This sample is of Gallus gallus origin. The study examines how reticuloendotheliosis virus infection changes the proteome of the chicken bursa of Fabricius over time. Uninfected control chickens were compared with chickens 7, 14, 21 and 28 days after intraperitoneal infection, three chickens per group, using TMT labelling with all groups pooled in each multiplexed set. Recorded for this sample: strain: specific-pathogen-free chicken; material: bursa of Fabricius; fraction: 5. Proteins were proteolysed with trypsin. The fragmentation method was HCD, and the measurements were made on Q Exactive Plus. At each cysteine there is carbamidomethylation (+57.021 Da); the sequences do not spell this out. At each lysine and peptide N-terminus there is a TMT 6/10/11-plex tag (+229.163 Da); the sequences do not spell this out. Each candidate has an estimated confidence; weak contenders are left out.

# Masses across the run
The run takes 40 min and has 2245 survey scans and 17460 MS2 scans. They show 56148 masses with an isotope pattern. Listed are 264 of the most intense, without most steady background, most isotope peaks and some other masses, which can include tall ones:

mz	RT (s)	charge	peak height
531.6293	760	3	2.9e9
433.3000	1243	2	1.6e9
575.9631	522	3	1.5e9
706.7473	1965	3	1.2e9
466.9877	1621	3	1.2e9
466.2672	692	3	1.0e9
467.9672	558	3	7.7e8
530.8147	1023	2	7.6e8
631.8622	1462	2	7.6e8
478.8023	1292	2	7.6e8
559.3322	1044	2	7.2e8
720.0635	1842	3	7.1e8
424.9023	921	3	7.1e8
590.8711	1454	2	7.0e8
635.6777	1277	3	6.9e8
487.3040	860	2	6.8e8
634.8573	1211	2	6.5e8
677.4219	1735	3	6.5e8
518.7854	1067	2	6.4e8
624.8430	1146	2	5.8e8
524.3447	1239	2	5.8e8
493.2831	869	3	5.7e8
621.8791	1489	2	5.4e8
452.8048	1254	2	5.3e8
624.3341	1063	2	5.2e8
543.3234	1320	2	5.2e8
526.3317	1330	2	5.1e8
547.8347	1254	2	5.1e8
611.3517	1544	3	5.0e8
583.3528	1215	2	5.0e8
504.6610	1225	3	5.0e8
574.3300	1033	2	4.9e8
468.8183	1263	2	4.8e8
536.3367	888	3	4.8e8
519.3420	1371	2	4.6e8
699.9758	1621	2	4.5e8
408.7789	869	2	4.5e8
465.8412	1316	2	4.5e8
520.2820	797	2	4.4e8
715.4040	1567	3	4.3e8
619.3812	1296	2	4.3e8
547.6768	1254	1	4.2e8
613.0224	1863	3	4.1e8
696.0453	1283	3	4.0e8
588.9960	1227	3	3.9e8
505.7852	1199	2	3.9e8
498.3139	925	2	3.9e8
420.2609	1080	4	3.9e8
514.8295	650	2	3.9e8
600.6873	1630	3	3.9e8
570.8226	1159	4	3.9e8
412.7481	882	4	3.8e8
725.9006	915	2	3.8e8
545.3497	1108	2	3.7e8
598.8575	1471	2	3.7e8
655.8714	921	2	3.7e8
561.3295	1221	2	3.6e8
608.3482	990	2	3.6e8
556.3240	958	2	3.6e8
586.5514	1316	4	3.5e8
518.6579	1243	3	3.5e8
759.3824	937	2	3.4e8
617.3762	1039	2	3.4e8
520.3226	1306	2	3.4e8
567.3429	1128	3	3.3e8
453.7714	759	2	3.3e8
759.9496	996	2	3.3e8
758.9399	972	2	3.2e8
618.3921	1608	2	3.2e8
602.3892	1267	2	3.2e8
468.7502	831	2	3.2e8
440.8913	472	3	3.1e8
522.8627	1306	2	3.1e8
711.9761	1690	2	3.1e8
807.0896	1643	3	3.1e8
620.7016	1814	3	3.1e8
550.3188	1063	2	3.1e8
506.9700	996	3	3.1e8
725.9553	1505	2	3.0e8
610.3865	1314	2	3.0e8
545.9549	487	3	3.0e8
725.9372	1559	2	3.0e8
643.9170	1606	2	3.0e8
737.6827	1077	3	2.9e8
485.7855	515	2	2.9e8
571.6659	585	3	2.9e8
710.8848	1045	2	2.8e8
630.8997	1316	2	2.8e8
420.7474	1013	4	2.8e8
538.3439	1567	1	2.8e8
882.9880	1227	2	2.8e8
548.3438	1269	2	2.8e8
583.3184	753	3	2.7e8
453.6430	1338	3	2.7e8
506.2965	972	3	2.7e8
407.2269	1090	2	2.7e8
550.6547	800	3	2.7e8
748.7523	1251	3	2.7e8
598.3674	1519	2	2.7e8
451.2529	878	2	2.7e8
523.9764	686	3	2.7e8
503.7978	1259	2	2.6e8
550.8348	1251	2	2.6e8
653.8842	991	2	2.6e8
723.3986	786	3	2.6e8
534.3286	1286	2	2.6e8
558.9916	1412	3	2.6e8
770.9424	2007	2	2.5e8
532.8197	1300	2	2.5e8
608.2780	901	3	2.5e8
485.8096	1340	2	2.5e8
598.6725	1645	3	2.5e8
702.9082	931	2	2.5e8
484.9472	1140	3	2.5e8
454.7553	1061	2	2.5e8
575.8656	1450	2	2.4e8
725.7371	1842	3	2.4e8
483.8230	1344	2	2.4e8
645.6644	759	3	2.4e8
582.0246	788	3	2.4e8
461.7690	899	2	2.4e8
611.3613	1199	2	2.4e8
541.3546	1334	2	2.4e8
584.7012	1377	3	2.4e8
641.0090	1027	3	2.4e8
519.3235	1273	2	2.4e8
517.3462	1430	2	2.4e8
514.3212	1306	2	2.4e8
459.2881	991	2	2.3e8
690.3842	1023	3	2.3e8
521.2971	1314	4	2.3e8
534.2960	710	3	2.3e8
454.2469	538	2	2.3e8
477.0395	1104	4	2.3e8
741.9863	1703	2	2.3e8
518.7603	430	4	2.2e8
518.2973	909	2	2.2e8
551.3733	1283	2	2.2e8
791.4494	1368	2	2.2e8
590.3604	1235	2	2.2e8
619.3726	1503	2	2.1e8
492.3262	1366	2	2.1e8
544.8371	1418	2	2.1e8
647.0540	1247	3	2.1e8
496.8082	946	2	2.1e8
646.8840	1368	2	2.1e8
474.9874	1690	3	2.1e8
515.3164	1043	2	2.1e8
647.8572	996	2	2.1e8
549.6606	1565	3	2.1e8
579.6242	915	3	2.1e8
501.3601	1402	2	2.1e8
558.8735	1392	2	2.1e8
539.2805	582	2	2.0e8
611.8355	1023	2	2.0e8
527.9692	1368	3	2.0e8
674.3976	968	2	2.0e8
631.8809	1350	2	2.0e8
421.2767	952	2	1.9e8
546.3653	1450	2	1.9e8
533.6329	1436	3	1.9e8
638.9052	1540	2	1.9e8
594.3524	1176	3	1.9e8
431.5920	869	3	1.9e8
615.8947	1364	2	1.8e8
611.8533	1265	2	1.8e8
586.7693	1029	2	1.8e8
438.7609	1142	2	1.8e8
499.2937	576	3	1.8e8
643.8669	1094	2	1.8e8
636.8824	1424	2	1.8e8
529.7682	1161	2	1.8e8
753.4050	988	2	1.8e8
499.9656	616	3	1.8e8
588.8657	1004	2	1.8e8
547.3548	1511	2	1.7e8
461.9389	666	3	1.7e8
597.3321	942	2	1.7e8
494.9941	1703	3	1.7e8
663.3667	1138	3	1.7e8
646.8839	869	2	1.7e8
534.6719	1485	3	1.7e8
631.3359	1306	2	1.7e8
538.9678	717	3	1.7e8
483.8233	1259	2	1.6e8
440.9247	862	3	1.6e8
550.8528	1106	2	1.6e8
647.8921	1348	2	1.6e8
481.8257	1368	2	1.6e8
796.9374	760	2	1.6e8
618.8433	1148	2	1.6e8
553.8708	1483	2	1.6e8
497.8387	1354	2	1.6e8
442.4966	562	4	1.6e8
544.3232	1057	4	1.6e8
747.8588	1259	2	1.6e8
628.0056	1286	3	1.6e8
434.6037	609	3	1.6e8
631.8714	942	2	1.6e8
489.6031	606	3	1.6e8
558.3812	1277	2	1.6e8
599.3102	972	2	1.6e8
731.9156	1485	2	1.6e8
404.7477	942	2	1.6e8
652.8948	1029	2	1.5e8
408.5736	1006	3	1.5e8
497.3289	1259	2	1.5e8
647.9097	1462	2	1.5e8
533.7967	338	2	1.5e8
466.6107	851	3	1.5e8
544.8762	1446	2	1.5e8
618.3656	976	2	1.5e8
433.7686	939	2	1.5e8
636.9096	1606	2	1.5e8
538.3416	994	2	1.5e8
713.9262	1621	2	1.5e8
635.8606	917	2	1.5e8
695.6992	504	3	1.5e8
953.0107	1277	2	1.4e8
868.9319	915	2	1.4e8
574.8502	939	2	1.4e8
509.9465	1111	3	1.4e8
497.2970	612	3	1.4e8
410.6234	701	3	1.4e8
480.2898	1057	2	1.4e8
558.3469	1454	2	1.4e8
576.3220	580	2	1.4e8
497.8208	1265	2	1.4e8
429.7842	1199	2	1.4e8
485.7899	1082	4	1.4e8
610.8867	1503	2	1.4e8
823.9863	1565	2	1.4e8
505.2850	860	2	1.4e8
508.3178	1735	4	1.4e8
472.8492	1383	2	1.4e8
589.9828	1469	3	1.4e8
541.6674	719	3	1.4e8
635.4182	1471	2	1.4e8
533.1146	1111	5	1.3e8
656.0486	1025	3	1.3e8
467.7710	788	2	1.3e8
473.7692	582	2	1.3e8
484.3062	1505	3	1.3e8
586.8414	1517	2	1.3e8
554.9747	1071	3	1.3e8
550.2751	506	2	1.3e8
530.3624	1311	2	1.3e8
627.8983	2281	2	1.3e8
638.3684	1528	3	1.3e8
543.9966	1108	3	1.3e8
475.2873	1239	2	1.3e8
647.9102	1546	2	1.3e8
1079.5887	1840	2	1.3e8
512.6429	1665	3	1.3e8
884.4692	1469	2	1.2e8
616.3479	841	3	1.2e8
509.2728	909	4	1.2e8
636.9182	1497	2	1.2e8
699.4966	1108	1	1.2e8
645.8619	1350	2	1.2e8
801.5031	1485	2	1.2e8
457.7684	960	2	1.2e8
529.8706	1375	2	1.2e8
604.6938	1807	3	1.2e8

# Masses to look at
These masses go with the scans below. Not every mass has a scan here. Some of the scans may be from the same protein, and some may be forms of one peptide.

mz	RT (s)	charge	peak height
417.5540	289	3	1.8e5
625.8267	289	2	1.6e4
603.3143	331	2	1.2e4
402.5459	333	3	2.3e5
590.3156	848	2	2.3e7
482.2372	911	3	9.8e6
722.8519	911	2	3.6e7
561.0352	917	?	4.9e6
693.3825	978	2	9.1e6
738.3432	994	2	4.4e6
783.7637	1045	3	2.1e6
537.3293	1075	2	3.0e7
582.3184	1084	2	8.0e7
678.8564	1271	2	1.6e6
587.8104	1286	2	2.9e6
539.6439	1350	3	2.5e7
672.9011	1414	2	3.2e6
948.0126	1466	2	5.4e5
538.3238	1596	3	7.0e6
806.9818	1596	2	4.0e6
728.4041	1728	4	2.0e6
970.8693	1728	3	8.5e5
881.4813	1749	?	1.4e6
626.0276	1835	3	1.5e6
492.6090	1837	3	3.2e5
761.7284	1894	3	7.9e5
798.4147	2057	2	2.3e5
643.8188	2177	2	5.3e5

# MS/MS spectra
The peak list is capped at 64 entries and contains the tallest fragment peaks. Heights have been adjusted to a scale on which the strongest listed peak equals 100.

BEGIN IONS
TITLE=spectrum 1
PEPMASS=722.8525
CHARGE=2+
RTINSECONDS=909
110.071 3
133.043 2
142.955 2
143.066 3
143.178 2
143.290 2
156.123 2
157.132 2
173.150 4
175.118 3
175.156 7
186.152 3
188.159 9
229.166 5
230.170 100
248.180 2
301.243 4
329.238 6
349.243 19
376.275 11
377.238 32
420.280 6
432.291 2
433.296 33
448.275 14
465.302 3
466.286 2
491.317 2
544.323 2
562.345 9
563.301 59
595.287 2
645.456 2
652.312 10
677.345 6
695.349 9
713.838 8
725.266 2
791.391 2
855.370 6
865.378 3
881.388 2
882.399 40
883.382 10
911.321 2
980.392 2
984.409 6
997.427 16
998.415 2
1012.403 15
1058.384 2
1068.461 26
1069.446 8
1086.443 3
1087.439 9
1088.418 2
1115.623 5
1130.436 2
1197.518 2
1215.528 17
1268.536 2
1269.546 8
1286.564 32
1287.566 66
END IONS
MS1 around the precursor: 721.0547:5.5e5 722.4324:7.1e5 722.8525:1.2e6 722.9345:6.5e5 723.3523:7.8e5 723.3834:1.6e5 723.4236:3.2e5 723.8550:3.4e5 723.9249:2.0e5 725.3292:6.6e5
Top candidate: FADCCEGK
Match confidence: near certain
Protein: Vitamin D-binding protein (GC, A0A8V0XCT6)
Fragment assignments:
C(cam) immonium	133.043
whole tag	230.170
a1	349.243
y1	376.275
b1	377.238
a2	420.280
y2	433.296
b2	448.275
y3-18	544.323
b3	563.301
prec-18^2	713.838
y5-17	865.378
y5	882.399
y6-17	980.392
a6	984.409
y6	997.427
b6	1012.403
y7	1068.461

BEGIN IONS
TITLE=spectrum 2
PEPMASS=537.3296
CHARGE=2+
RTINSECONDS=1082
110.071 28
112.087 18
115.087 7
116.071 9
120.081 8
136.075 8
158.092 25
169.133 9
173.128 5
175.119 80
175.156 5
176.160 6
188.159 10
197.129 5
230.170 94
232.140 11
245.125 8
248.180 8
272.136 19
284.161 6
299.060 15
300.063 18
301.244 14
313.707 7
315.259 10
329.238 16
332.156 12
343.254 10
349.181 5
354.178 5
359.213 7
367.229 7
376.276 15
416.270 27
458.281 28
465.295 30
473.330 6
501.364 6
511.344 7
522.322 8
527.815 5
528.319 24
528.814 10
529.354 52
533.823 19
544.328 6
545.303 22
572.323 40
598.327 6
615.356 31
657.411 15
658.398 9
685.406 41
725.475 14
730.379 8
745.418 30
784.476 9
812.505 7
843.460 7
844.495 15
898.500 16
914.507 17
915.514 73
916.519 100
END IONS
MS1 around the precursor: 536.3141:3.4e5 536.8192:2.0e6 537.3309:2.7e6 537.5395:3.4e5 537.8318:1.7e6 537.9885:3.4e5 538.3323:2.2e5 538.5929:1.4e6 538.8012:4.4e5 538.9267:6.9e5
Top candidate: VSIPVSSR
Match confidence: near certain
Protein: GATA zinc finger domain containing 2A (GATAD2A, A0A1D5PFQ6)
Fragment assignments:
R-17 immonium	112.087
y1-17	158.092
y1	175.119
whole tag	230.170
y2-17	245.125
int PVS	284.161
a1	301.244
b1	329.238
y3-17	332.156
y3	349.181
b2	416.270
a3	501.364
b3-18	511.344
prec-18^2	528.319
prec-17^2	528.814
b3	529.354
y5	545.303
b5	725.475
y7	745.418
b6	812.505

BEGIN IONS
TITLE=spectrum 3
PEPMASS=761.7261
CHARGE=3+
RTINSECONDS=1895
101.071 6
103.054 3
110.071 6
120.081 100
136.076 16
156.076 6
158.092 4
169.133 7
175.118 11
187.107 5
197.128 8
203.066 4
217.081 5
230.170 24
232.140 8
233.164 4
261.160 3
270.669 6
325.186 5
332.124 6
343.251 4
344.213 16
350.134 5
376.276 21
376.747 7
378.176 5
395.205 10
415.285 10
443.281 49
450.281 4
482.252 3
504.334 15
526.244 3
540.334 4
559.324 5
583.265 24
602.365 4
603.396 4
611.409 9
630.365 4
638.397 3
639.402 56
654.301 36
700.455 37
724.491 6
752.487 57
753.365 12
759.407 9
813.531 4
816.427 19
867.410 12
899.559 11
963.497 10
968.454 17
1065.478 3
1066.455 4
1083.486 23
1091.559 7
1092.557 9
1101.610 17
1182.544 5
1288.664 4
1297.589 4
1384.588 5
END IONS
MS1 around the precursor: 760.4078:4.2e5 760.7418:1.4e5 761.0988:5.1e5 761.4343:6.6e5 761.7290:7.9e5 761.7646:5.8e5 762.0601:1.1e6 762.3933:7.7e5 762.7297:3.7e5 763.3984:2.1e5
Top candidate: NVPVLFSDVDTNVAGMYGR
Match confidence: near certain
Protein: Golgin subfamily A member 5 (GOLGA5, A0A8V0YTZ0)
Fragment assignments:
F immonium	120.081
Y immonium	136.076
y1-17	158.092
int VP-28	169.133
y1	175.118
int VP	197.128
int SD	203.066
int DT	217.081
whole tag	230.170
y2	232.140
int LF-28	233.164
int LF	261.160
int FSD-18	332.124
b1	344.213
int FSD	350.134
y3-17	378.176
y3	395.205
a2	415.285
b2	443.281
y4	526.244
b3	540.334
y5	583.265
a4	611.409
b4	639.402
y6	654.301
a5	724.491
b5	752.487
y7	753.365
y8	867.410
b6	899.559
y9	968.454
y10-18	1065.478
y10-17	1066.455
y10	1083.486
b8	1101.610
y11	1182.544
y12	1297.589
Apparently also in the isolation window: SLEAEGFQITYLPVQK (3+), giving y1 376.276, y2 504.334, b3 559.324, b4 630.365, y4 700.455, b5 759.407, b6 816.427, b7 963.497, b8 1091.559

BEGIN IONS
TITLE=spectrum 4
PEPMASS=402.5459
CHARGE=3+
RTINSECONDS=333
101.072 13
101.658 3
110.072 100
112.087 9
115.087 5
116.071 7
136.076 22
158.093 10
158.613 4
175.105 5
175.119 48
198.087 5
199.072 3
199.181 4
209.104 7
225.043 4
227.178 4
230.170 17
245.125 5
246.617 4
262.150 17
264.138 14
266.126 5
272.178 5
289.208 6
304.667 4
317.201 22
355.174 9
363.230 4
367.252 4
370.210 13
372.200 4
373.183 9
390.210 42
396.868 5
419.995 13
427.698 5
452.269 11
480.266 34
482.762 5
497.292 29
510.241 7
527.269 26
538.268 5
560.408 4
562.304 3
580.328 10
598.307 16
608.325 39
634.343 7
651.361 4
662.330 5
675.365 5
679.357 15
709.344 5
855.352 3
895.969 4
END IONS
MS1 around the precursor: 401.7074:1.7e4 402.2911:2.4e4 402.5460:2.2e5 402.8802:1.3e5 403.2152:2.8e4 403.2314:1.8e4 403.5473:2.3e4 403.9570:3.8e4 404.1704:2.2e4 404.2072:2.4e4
Top candidate: SYQAHQSR
Match confidence: near certain
Protein: FYVE-type domain-containing protein (RCJMB04_7o7, Q5ZL44)
Fragment assignments:
Q immonium	101.072
H immonium	110.072
R-17 immonium	112.087
Y immonium	136.076
y1-17	158.093
y1	175.119
int AH	209.104
whole tag	230.170
y2-17	245.125
y2	262.150
y4^2	264.138
int HQ	266.126
a1	289.208
b1	317.201
y6-17^2	355.174
y3-18	372.200
y3-17	373.183
y3	390.210
prec-17^3	396.868
a2	452.269
b2	480.266
y4-17	510.241
y4	527.269
a3	580.328
y5	598.307
b3	608.325
b4-17	662.330
b4	679.357
y6-17	709.344

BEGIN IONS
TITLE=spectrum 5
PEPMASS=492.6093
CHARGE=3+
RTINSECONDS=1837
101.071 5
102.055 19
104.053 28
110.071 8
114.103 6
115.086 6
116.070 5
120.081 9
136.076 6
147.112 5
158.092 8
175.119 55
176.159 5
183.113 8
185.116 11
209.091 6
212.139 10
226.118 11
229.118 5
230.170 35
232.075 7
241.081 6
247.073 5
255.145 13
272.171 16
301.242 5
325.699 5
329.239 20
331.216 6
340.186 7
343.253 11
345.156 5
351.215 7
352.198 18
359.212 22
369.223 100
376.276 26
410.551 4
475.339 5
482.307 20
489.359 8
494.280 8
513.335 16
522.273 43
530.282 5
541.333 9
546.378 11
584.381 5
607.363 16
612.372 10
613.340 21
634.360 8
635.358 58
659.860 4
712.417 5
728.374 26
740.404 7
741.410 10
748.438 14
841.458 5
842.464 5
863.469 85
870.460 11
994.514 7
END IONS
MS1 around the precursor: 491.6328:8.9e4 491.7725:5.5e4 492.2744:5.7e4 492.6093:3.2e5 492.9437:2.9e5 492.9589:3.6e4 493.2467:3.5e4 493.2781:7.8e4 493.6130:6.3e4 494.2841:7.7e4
Top candidate: EYLLDMIPPR
Match confidence: near certain
Protein: GATA zinc finger domain containing 2A (GATAD2A, A0A1D5PFQ6)
Fragment assignments:
E immonium	102.055
M immonium	104.053
Y immonium	136.076
y1-17	158.092
y1	175.119
y3^2	185.116
int LD	229.118
whole tag	230.170
int DM	247.073
y2-17	255.145
y2	272.171
a1	331.216
y3-18	351.215
y3-17	352.198
b1	359.212
y3	369.223
y4	482.307
a2	494.280
b2	522.273
a3	607.363
b3	635.358
y6	728.374
b4	748.438
y7	841.458
y7 isotope	842.464
b5	863.469
b6	994.514

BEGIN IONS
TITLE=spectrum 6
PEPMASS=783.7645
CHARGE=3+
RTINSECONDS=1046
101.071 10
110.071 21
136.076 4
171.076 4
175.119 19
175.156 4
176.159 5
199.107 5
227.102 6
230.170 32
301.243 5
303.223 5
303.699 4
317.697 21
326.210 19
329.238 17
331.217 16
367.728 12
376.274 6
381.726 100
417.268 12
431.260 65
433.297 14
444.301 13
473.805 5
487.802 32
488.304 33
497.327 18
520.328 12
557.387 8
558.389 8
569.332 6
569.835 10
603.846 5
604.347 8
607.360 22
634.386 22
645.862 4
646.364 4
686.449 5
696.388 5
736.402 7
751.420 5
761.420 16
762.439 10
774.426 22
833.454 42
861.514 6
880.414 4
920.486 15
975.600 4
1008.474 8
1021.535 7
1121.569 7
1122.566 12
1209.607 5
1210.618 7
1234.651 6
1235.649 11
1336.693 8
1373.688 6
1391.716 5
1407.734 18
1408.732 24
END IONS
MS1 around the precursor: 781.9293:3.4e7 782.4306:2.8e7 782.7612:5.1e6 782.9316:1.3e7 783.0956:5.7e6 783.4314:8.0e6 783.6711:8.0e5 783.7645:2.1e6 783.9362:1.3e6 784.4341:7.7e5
Top candidate: VPAHQVLYSTTSPESSGK isolated at M+3
Match confidence: near certain
Protein: Myoferlin (MYOF, A0A8V0ZD63)
Fragment assignments:
Q immonium	101.071
H immonium	110.071
Y immonium	136.076
int PE-28	199.107
int PE	227.102
whole tag	230.170
a1	301.243
b4^2	317.697
b1	329.238
y1	376.274
b5^2	381.726
b6^2	431.260
y2	433.297
b7^2	487.802
b7^2 isotope	488.304
b3	497.327
y3	520.328
b8^2	569.332
b8^2 isotope	569.835
b9-18^2	603.846
b9-18^2 isotope	604.347
y4	607.360
b4	634.386
int PAHQVL	646.364
y5	736.402
b5	762.439
y6	833.454
b6	861.514
y7	920.486
y8	1021.535
y10	1209.607
y10 isotope	1210.618

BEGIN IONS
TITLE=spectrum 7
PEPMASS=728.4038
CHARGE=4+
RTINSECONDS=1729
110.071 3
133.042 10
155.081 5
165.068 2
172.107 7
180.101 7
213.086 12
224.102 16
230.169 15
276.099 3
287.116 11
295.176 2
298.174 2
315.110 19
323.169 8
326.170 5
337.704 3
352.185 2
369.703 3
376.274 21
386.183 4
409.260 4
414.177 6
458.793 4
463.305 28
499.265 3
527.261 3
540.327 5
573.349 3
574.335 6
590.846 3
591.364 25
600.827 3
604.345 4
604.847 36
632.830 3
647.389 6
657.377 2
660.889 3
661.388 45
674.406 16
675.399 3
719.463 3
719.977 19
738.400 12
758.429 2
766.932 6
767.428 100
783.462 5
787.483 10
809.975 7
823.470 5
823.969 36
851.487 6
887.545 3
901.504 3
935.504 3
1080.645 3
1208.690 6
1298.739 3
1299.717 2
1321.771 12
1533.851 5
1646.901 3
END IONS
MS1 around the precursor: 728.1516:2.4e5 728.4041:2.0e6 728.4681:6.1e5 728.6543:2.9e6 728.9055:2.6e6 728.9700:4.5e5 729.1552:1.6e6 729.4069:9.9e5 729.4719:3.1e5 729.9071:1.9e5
Top candidate: TKEVYELPDIPGCVLM(+15.99)QSK
Match confidence: near certain
Protein: Multifunctional protein ADE2 (AIRC, P38024)
Fragment assignments:
C(cam) immonium	133.042
int PG	155.081
int PD	213.086
whole tag	230.169
int M(+15.99)Q	276.099
int PGC	315.110
int LPD	326.170
y4-64^2	337.704
y4^2	369.703
y1	376.274
b3^2	409.260
int PGCV	414.177
b4^2	458.793
y2	463.305
int PGCVL	527.261
b5^2	540.327
y3-18	573.349
y3-17	574.335
y3	591.364
y9-64^2	600.827
b6^2	604.847
y9^2	632.830
b7^2	661.388
y4	738.400
b9-18^2	758.429
b9^2	767.428
y5-64	787.483
b10^2	823.969
y5	851.487
b6	1208.690
b7	1321.771
b9	1533.851

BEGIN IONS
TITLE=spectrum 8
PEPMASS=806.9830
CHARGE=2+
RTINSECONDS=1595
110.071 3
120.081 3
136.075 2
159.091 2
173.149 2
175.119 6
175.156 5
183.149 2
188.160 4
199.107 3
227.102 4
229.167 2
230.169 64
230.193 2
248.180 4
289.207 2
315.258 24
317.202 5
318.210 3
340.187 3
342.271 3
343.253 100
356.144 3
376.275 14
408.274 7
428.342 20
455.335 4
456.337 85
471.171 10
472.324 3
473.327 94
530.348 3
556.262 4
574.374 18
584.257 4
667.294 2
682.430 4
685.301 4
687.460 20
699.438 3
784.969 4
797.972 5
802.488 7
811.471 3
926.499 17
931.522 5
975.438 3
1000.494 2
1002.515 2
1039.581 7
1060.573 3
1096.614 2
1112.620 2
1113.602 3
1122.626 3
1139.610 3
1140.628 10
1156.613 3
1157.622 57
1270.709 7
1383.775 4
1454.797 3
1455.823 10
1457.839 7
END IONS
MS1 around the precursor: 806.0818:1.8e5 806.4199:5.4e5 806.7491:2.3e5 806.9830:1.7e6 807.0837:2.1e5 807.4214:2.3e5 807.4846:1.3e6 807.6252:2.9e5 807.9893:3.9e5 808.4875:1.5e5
Top candidate: LIPEEDITPK
Match confidence: near certain
Protein: Myoferlin (MYOF, A0A8V0ZD63)
Fragment assignments:
int TP	199.107
int PE	227.102
whole tag	230.169
a1	315.258
int IPE	340.187
b1	343.253
int PEE	356.144
y1	376.275
a2	428.342
b2	456.337
int PEED	471.171
y2	473.327
y3	574.374
int PEEDI	584.257
b4	682.430
int PEEDIT	685.301
y4	687.460
prec-18^2	797.972
y5	802.488
b5	811.471
b6	926.499
y6	931.522
b7	1039.581
y7	1060.573
b8-18	1122.626
y8-18	1139.610
b8	1140.628
y8	1157.622
y9	1270.709

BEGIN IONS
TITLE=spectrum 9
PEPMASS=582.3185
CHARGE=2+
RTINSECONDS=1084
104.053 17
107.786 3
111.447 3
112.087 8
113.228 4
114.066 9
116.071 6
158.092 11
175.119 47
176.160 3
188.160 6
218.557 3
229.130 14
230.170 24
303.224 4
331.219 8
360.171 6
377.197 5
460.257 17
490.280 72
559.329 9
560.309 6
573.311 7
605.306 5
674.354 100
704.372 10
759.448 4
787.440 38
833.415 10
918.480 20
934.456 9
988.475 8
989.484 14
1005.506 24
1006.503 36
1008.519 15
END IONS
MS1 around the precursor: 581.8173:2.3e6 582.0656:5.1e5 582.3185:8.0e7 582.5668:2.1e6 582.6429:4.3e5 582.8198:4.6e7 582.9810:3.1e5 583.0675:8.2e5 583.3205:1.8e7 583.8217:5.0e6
Top candidate: TEVDIMAR
Match confidence: near certain
Protein: Multifunctional protein ADE2 (AIRC, P38024)
Fragment assignments:
M immonium	104.053
R-17 immonium	112.087
y1-17	158.092
y1	175.119
y2-17	229.130
whole tag	230.170
a1	303.224
b1	331.219
y3-17	360.171
y3	377.197
b2	460.257
y4	490.280
b3	559.329
prec-18^2	573.311
y5	605.306
b4	674.354
y6	704.372
a5	759.448
b5	787.440
y7	833.415
b6	918.480

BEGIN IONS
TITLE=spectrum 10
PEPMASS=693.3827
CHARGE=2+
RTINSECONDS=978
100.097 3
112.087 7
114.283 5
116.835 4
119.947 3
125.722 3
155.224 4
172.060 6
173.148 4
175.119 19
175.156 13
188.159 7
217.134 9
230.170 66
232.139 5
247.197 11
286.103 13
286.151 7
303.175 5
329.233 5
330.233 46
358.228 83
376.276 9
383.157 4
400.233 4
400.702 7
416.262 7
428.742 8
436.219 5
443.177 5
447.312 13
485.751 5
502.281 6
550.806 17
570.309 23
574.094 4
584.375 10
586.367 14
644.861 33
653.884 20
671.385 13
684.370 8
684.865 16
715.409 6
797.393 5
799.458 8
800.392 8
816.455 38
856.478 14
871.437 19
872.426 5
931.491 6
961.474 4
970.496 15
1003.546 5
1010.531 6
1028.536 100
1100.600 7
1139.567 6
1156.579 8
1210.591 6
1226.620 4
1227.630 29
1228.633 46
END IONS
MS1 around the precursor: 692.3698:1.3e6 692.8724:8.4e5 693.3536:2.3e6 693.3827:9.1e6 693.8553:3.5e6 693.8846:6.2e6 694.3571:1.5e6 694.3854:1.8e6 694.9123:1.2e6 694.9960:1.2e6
Top candidate: QPDTEAVLAGR
Match confidence: near certain
Protein: Methylosome subunit pICln (CLNS1A, A0A8V0X4F1)
Fragment assignments:
R-17 immonium	112.087
y1	175.119
whole tag	230.170
y2	232.139
y3-17	286.151
y3	303.175
a1	330.233
b1	358.228
y4	416.262
int PDTE	443.177
b3	570.309
y6	586.367
prec-18^2	684.370
prec-17^2	684.865
y7	715.409
b5	800.392
y8	816.455
b6	871.437
y9	931.491
b7	970.496
y10-18	1010.531
y10	1028.536

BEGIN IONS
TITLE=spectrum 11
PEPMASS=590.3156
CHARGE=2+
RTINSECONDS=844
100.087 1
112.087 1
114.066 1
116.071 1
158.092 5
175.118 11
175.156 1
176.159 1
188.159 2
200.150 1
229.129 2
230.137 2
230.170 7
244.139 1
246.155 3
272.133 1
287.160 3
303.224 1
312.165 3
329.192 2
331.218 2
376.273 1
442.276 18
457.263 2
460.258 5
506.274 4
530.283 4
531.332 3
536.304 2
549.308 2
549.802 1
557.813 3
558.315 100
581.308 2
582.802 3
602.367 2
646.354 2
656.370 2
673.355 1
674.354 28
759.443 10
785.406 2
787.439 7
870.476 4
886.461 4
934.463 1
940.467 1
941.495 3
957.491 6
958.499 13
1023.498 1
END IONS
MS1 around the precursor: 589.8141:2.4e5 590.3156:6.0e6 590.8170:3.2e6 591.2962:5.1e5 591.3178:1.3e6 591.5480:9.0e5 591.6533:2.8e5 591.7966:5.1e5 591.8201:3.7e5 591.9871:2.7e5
Against scan 9, this peptide measures about 15.99 Da heavier. The peaks in common include that scan's b1, b2, b4, b5 and y1. Shifted by that mass: scan 9's b6 to 934.463, y4 to 506.274.
Top candidate: TEVDIM(+15.99)AR
Match confidence: near certain
Protein: Multifunctional protein ADE2 (AIRC, P38024)
Fragment assignments:
R-17 immonium	112.087
y1-17	158.092
y1	175.118
y2-17	229.129
whole tag	230.170
y2	246.155
a1	303.224
y3-64	329.192
b1	331.218
y4-64	442.276
b2	460.258
y4	506.274
a3	531.332
prec-64^2	558.315
prec-18^2	581.308
a4	646.354
y6-64	656.370
b4	674.354
a5	759.443
b5	787.439
b6-64	870.476
b6	934.463

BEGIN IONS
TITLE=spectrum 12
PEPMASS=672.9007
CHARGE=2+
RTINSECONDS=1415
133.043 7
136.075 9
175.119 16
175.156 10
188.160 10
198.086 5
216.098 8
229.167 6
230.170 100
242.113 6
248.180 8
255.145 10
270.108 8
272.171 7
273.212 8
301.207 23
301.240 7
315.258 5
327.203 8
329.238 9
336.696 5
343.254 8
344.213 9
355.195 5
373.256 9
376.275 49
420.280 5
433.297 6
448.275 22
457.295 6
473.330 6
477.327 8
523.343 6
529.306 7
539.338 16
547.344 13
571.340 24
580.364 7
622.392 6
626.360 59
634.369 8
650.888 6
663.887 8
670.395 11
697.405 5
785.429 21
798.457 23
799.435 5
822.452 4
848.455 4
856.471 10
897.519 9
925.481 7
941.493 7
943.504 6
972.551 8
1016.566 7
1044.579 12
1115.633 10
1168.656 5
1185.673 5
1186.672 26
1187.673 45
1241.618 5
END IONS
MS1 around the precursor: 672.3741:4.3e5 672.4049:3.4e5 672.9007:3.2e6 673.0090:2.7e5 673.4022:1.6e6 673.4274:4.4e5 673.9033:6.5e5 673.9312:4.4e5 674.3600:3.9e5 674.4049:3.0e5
Top candidate: AFVSSTFK
Match confidence: near certain
Protein: RNA polymerase III subunit E (POLR3E, A0A8V0Z9L9)
Fragment assignments:
whole tag	230.170
a1	273.212
b1	301.207
y1	376.275
a2	420.280
b2	448.275
y2	523.343
b3	547.344
b4	634.369
prec-18^2	663.887
y5	798.457
b6	822.452
y6	897.519
y7	1044.579

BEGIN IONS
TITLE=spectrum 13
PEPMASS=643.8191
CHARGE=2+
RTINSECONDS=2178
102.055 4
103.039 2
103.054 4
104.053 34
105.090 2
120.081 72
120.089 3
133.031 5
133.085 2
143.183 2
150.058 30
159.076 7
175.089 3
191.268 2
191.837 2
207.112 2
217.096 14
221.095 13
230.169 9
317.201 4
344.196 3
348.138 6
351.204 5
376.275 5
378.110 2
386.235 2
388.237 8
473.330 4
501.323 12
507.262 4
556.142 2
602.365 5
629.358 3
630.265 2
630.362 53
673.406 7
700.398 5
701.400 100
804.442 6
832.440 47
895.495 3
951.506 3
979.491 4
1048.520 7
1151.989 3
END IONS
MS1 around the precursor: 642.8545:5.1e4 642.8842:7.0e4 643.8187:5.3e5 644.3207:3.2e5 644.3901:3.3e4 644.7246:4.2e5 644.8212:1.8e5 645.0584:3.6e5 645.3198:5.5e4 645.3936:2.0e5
Top candidate: SALEAMFSAM
Match confidence: near certain
Protein: Methylosome subunit pICln (CLNS1A, A0A8V0X4F1)
Fragment assignments:
E immonium	102.055
M immonium	104.053
F immonium	120.081
y1	150.058
int SA	159.076
y2	221.095
whole tag	230.169
b1	317.201
b2	388.237
a3	473.330
b3	501.323
a4	602.365
b4	630.362
a5	673.406
b5	701.400
a6	804.442
b6	832.440
b8-18	1048.520

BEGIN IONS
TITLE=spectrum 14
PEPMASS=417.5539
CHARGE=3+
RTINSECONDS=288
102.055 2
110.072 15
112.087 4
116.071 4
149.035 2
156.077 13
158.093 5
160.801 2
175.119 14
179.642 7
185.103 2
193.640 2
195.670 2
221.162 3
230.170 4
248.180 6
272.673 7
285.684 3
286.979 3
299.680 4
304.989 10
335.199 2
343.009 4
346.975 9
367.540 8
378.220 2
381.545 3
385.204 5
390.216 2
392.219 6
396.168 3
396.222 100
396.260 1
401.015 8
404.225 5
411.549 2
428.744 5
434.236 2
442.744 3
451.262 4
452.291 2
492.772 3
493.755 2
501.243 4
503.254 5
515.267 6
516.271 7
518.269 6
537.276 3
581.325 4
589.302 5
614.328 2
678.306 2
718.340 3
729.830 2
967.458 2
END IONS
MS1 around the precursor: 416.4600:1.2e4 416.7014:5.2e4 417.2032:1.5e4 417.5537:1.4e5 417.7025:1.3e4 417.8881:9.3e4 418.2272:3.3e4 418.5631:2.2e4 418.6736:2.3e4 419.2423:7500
Top candidate: RM(+15.99)EANTQR
Match confidence: near certain
Protein: Ribosomal protein S6 kinase alpha-5 (RPS6KA5, Q5F3L1)
Fragment assignments:
E immonium	102.055
R-17 immonium	112.087
y1-17	158.093
y1	175.119
b1^2	193.640
whole tag	230.170
prec-64^3	396.222
y3	404.225
prec-18^3	411.549
y4-17	501.243
b2-17	516.271
y4	518.269
y5	589.302
y6	718.340

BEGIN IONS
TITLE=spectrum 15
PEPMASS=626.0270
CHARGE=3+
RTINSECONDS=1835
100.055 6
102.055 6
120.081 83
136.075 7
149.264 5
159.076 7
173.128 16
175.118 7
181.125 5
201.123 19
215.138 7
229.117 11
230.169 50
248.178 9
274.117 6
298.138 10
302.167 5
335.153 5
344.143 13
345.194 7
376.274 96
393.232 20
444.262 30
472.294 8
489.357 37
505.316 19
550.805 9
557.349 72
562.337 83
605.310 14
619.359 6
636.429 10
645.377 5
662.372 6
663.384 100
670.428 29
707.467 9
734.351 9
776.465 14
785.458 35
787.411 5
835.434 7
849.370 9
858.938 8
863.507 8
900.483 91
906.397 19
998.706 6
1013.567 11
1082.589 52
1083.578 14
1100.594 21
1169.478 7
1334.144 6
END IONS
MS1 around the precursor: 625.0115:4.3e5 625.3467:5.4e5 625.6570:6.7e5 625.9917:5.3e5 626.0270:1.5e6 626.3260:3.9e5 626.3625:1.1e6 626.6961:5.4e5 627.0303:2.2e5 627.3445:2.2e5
Top candidate: DVILDDLSITGEK
Match confidence: near certain
Protein: a variant or close relative of Myoferlin (MYOF, A0A8V0ZD63)
Fragment assignments:
E immonium	102.055
int TG	159.076
int LS-28	173.128
int LS	201.123
int IT	215.138
int LD	229.117
whole tag	230.169
int SIT	302.167
int LDD	344.143
b1	345.194
y1	376.274
b2	444.262
y2	505.316
b3	557.349
y3	562.337
y4-18	645.377
y4	663.384
b4	670.428
y5	776.465
b5	785.458
y6	863.507
b6	900.483
b7	1013.567
b8-18	1082.589
b8	1100.594

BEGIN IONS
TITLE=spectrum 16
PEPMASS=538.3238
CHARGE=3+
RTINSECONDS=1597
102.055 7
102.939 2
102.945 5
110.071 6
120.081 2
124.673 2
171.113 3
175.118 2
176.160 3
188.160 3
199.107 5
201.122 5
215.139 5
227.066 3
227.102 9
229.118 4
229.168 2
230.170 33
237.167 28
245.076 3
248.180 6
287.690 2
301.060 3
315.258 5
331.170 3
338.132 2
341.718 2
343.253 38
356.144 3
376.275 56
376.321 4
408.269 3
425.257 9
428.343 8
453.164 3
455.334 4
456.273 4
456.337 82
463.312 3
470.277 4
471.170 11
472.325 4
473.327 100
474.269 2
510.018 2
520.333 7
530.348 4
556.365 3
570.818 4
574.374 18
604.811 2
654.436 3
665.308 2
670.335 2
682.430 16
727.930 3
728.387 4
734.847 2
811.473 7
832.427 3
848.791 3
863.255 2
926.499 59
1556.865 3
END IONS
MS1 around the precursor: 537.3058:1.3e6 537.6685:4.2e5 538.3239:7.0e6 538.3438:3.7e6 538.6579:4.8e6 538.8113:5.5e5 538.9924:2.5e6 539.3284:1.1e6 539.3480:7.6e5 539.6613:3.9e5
The same neutral mass as scan 8, at another charge and at about the same time. Recurring here: scan 8's b1, b2, b4, b5, b6, y1, y2 and y3.
Top candidate: LIPEEDITPK
Match confidence: near certain
Protein: Myoferlin (MYOF, A0A8V0ZD63)
Fragment assignments:
E immonium	102.055
int TP-28	171.113
int TP	199.107
int DI-28	201.122
int IT	215.139
int ED-18	227.066
int PE	227.102
int DI	229.118
whole tag	230.170
y2^2	237.167
int ED	245.076
y3^2	287.690
a1	315.258
int PEE-18	338.132
b1	343.253
int PEE	356.144
y1	376.275
a2	428.343
b2	456.337
int PEED	471.170
y2	473.327
y3-18	556.365
y3	574.374
a4	654.436
b4	682.430
b5	811.473
b6	926.499

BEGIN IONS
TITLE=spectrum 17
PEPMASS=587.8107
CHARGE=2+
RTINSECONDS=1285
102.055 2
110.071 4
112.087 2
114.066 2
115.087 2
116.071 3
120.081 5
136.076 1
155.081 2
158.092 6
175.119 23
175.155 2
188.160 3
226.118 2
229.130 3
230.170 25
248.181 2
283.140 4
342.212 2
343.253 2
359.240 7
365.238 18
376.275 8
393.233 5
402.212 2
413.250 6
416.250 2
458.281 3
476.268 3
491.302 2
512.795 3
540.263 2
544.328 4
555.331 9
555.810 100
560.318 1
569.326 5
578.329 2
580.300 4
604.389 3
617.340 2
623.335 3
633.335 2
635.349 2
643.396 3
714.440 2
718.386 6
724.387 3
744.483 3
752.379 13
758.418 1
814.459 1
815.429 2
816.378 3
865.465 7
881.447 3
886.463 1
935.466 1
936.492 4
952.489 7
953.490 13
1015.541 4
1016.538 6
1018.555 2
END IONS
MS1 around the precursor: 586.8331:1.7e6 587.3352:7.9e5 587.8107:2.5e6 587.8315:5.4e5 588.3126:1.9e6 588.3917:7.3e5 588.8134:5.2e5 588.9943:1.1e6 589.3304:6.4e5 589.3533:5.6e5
Top candidate: YM(+15.99)FELAR
Match confidence: very likely
Protein: Vitamin D-binding protein (GC, A0A8V0XCT6)
Fragment assignments:
E immonium	102.055
R-17 immonium	112.087
F immonium	120.081
Y immonium	136.076
y1-17	158.092
y1	175.119
y2-17	229.130
whole tag	230.170
y3-17	342.212
y3	359.240
a1	365.238
b1	393.233
b2-64	476.268
b2	540.263
prec-64^2	555.810
y5-18	617.340
b3-64	623.335
y5	635.349
y6-64	718.386
b4-64	752.379
b4	816.378
b5-64	865.465

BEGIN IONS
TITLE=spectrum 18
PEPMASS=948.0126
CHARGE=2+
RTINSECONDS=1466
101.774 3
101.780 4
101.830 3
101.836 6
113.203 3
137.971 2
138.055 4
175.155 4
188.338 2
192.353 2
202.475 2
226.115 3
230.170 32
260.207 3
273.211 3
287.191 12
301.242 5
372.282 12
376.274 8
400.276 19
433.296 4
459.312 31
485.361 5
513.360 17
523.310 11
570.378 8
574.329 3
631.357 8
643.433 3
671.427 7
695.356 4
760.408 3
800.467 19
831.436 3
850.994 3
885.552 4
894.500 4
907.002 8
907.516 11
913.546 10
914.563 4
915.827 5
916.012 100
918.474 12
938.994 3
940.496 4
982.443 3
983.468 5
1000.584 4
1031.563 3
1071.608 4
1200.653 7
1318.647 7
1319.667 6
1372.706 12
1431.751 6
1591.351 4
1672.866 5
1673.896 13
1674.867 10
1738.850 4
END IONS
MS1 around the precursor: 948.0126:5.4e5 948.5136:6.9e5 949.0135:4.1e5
Top candidate: GLLGTEISAEGDM(+15.99)K
Match confidence: near certain
Protein: GATA zinc finger domain containing 2A (GATAD2A, A0A1D5PFQ6)
Fragment assignments:
whole tag	230.170
b1	287.191
a2	372.282
y1	376.274
b2	400.276
y2-64	459.312
a3	485.361
b3	513.360
y2	523.310
b4	570.378
y4-64	631.357
a5	643.433
b5	671.427
y4	695.356
b6	800.467
y6-64	831.436
a7	885.552
b7	913.546
prec-64^2	916.012
y7-64	918.474
prec-18^2	938.994
b8	1000.584
b9	1071.608
b10	1200.653
b12	1372.706
y12-64	1431.751

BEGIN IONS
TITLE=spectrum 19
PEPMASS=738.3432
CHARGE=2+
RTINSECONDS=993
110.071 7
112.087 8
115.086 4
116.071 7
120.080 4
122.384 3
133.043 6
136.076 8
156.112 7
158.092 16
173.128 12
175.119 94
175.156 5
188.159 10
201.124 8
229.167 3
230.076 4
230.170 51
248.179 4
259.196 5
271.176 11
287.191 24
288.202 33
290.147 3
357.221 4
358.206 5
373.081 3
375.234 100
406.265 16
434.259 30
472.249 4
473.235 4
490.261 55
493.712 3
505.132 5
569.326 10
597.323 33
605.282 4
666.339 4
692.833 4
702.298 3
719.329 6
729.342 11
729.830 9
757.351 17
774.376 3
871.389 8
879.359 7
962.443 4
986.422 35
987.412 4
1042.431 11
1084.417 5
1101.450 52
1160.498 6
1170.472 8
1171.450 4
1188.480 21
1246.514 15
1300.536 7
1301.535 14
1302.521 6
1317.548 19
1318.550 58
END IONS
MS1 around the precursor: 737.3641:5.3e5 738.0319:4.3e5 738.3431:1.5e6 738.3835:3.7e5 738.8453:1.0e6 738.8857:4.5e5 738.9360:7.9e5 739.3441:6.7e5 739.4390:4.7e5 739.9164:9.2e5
Top candidate: GFYCNDDSIR
Match confidence: near certain
Protein: Phospholipid phosphatase 2 (PLPP2, A0A8V1AEZ8)
Fragment assignments:
R-17 immonium	112.087
F immonium	120.080
C(cam) immonium	133.043
Y immonium	136.076
y1-17	158.092
int SI-28	173.128
y1	175.119
int SI	201.124
int ND	230.076
whole tag	230.170
a1	259.196
y2-17	271.176
b1	287.191
y2	288.202
y3-18	357.221
y3-17	358.206
y3	375.234
a2	406.265
b2	434.259
y4-18	472.249
y4-17	473.235
y4	490.261
int CNDD	505.132
a3	569.326
b3	597.323
y5	605.282
y6-17	702.298
y6	719.329
prec-18^2	729.342
prec-17^2	729.830
b4	757.351
b5	871.389
y7	879.359
b6	986.422
y8	1042.431
b7-17	1084.417
b7	1101.450
b8-18	1170.472
b8-17	1171.450
b8	1188.480

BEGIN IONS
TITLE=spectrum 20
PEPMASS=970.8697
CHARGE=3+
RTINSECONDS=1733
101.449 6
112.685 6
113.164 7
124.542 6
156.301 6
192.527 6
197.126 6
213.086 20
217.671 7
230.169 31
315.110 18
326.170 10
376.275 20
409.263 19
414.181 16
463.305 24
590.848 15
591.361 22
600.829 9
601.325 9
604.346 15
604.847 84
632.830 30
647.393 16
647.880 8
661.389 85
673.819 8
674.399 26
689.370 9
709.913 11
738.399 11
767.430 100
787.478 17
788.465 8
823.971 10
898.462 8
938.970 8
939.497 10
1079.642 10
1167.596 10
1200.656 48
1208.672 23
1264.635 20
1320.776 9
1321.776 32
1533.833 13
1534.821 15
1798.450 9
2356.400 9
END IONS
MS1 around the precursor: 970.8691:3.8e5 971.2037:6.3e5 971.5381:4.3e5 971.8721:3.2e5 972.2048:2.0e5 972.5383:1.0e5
Same neutral mass as scan 7, in a different charge state and at about the same time. The peaks in common include scan 7's b9, b9^2, b10^2, y1, y2, y3, y4 and y9^2.
Top candidate: TKEVYELPDIPGCVLM(+15.99)QSK
Match confidence: near certain
Protein: Multifunctional protein ADE2 (AIRC, P38024)
Fragment assignments:
int PD	213.086
whole tag	230.169
int PGC	315.110
int LPD	326.170
y1	376.275
b3^2	409.263
int PGCV	414.181
y2	463.305
y3	591.361
y9-64^2	600.829
y9-64^2 isotope	601.325
b6^2	604.847
y9^2	632.830
b7^2	661.389
y4-64	674.399
y10^2	689.370
b8^2	709.913
y4	738.399
b9^2	767.430
y5-64	787.478
b10^2	823.971
b5	1079.642
y8	1167.596
y9-64	1200.656
b6	1208.672
y9	1264.635
b7	1321.776
b9	1533.833

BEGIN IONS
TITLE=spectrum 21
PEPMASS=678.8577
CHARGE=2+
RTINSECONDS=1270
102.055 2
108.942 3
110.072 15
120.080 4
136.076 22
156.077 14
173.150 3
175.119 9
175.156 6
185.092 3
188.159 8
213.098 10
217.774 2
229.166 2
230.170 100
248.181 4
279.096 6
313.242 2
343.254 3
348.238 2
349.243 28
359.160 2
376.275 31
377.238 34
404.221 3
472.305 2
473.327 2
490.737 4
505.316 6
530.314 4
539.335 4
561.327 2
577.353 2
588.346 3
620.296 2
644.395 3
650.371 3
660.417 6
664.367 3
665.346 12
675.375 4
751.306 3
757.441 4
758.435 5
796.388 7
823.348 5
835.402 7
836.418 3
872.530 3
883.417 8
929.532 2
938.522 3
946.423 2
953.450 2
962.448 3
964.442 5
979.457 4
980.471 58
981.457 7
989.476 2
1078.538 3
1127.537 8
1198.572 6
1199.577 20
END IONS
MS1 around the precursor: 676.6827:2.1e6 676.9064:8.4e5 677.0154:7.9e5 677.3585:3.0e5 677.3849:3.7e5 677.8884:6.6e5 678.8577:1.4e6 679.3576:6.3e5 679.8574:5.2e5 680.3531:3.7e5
Top candidate: FPSMCEK
Match confidence: near certain
Protein: Myoferlin (MYOF, A0A8V0ZD63)
Fragment assignments:
E immonium	102.055
F immonium	120.080
whole tag	230.170
a1	349.243
y1	376.275
b1	377.238
y6^2	490.737
y2	505.316
b3	561.327
y3	665.346
y4	796.388
y5	883.417
y6	980.471

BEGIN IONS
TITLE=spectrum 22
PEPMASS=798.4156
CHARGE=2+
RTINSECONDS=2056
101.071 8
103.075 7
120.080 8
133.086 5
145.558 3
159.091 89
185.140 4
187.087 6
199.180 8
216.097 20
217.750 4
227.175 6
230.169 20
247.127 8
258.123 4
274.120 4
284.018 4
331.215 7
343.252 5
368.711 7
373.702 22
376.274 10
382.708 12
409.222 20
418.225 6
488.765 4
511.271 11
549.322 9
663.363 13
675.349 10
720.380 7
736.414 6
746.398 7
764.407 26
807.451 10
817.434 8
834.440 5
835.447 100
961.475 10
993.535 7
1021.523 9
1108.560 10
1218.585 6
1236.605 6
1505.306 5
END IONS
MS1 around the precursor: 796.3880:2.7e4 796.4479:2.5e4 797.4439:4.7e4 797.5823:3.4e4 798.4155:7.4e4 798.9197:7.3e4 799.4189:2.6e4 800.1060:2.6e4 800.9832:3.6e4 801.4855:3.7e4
Top candidate: TFANTAWSQLLD
Match confidence: near certain
Protein: Peptide deformylase (A0A3Q3AMM4)
Fragment assignments:
Q immonium	101.071
F immonium	120.080
W immonium	159.091
int LL-28	199.180
int NT	216.097
int LL	227.175
whole tag	230.169
y2	247.127
int AW	258.123
b1	331.215
b3	549.322
b4	663.363
a5	736.414
b5-18	746.398
b5	764.407
a6	807.451
b6-18	817.434
b6	835.447
a7	993.535
b7	1021.523
b8	1108.560
b9-18	1218.585
b9	1236.605

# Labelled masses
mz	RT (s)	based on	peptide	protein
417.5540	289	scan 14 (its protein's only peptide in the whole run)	RM(+15.99)EANTQR	RPS6KA5 (rests on one peptide)
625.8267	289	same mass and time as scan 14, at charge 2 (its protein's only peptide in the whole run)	RM(+15.99)EANTQR	RPS6KA5 (rests on one peptide)
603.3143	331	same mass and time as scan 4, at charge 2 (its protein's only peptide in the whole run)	SYQAHQSR	FYVE-type domain-containing protein (Q5ZL44) (rests on one peptide)
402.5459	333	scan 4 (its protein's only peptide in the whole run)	SYQAHQSR	FYVE-type domain-containing protein (Q5ZL44) (rests on one peptide)
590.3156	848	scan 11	TEVDIM(+15.99)AR	AIRC
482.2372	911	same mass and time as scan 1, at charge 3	FADCCEGK	Vitamin D-binding protein (A0A8V0XCT6)
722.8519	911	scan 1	FADCCEGK	Vitamin D-binding protein (A0A8V0XCT6)
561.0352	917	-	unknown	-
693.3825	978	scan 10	QPDTEAVLAGR	CLNS1A
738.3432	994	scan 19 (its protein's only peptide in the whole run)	GFYCNDDSIR	PLPP2 (rests on one peptide)
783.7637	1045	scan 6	VPAHQVLYSTTSPESSGK isolated at M+3	MYOF
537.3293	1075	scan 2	VSIPVSSR	GATAD2A
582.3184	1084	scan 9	TEVDIMAR	AIRC
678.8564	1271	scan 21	FPSMCEK	MYOF
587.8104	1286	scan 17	YM(+15.99)FELAR	Vitamin D-binding protein (A0A8V0XCT6)
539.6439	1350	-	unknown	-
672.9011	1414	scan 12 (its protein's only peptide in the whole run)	AFVSSTFK	POLR3E (rests on one peptide)
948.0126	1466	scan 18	GLLGTEISAEGDM(+15.99)K	GATAD2A
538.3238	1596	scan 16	LIPEEDITPK	MYOF
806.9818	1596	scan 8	LIPEEDITPK	MYOF
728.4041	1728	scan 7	TKEVYELPDIPGCVLM(+15.99)QSK	AIRC
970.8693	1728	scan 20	TKEVYELPDIPGCVLM(+15.99)QSK	AIRC
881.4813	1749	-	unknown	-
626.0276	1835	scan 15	DVILDDLSITGEK	a variant or close relative of MYOF
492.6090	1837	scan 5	EYLLDMIPPR	GATAD2A
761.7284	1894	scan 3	NVPVLFSDVDTNVAGMYGR	GOLGA5
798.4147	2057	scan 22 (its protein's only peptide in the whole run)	TFANTAWSQLLD	Peptide deformylase (A0A3Q3AMM4) (rests on one peptide)
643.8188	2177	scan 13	SALEAMFSAM	CLNS1A

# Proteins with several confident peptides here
- Scans 1 and 17: 2 peptides of Vitamin D-binding protein (GC, A0A8V0XCT6). These scans cover residues 327-334 and 377-383 of its 514 residues.
- Scans 2, 5 and 18: 3 peptides of GATA zinc finger domain containing 2A (GATAD2A, A0A1D5PFQ6). These scans cover residues 34-47, 401-408 and 581-590 of its 599 residues.
- Scans 6, 8, 15, 16 and 21: 4 peptides of Myoferlin (MYOF, A0A8V0ZD63) or of its close relatives.
- Scans 7, 9, 11 and 20: 2 peptides of Multifunctional protein ADE2 (AIRC, P38024). These scans cover residues 19-37 and 161-168 of its 426 residues.
- Scans 10 and 13: 2 peptides of Methylosome subunit pICln (CLNS1A, A0A8V0X4F1). These scans cover residues 18-28 and 108-117 of its 226 residues.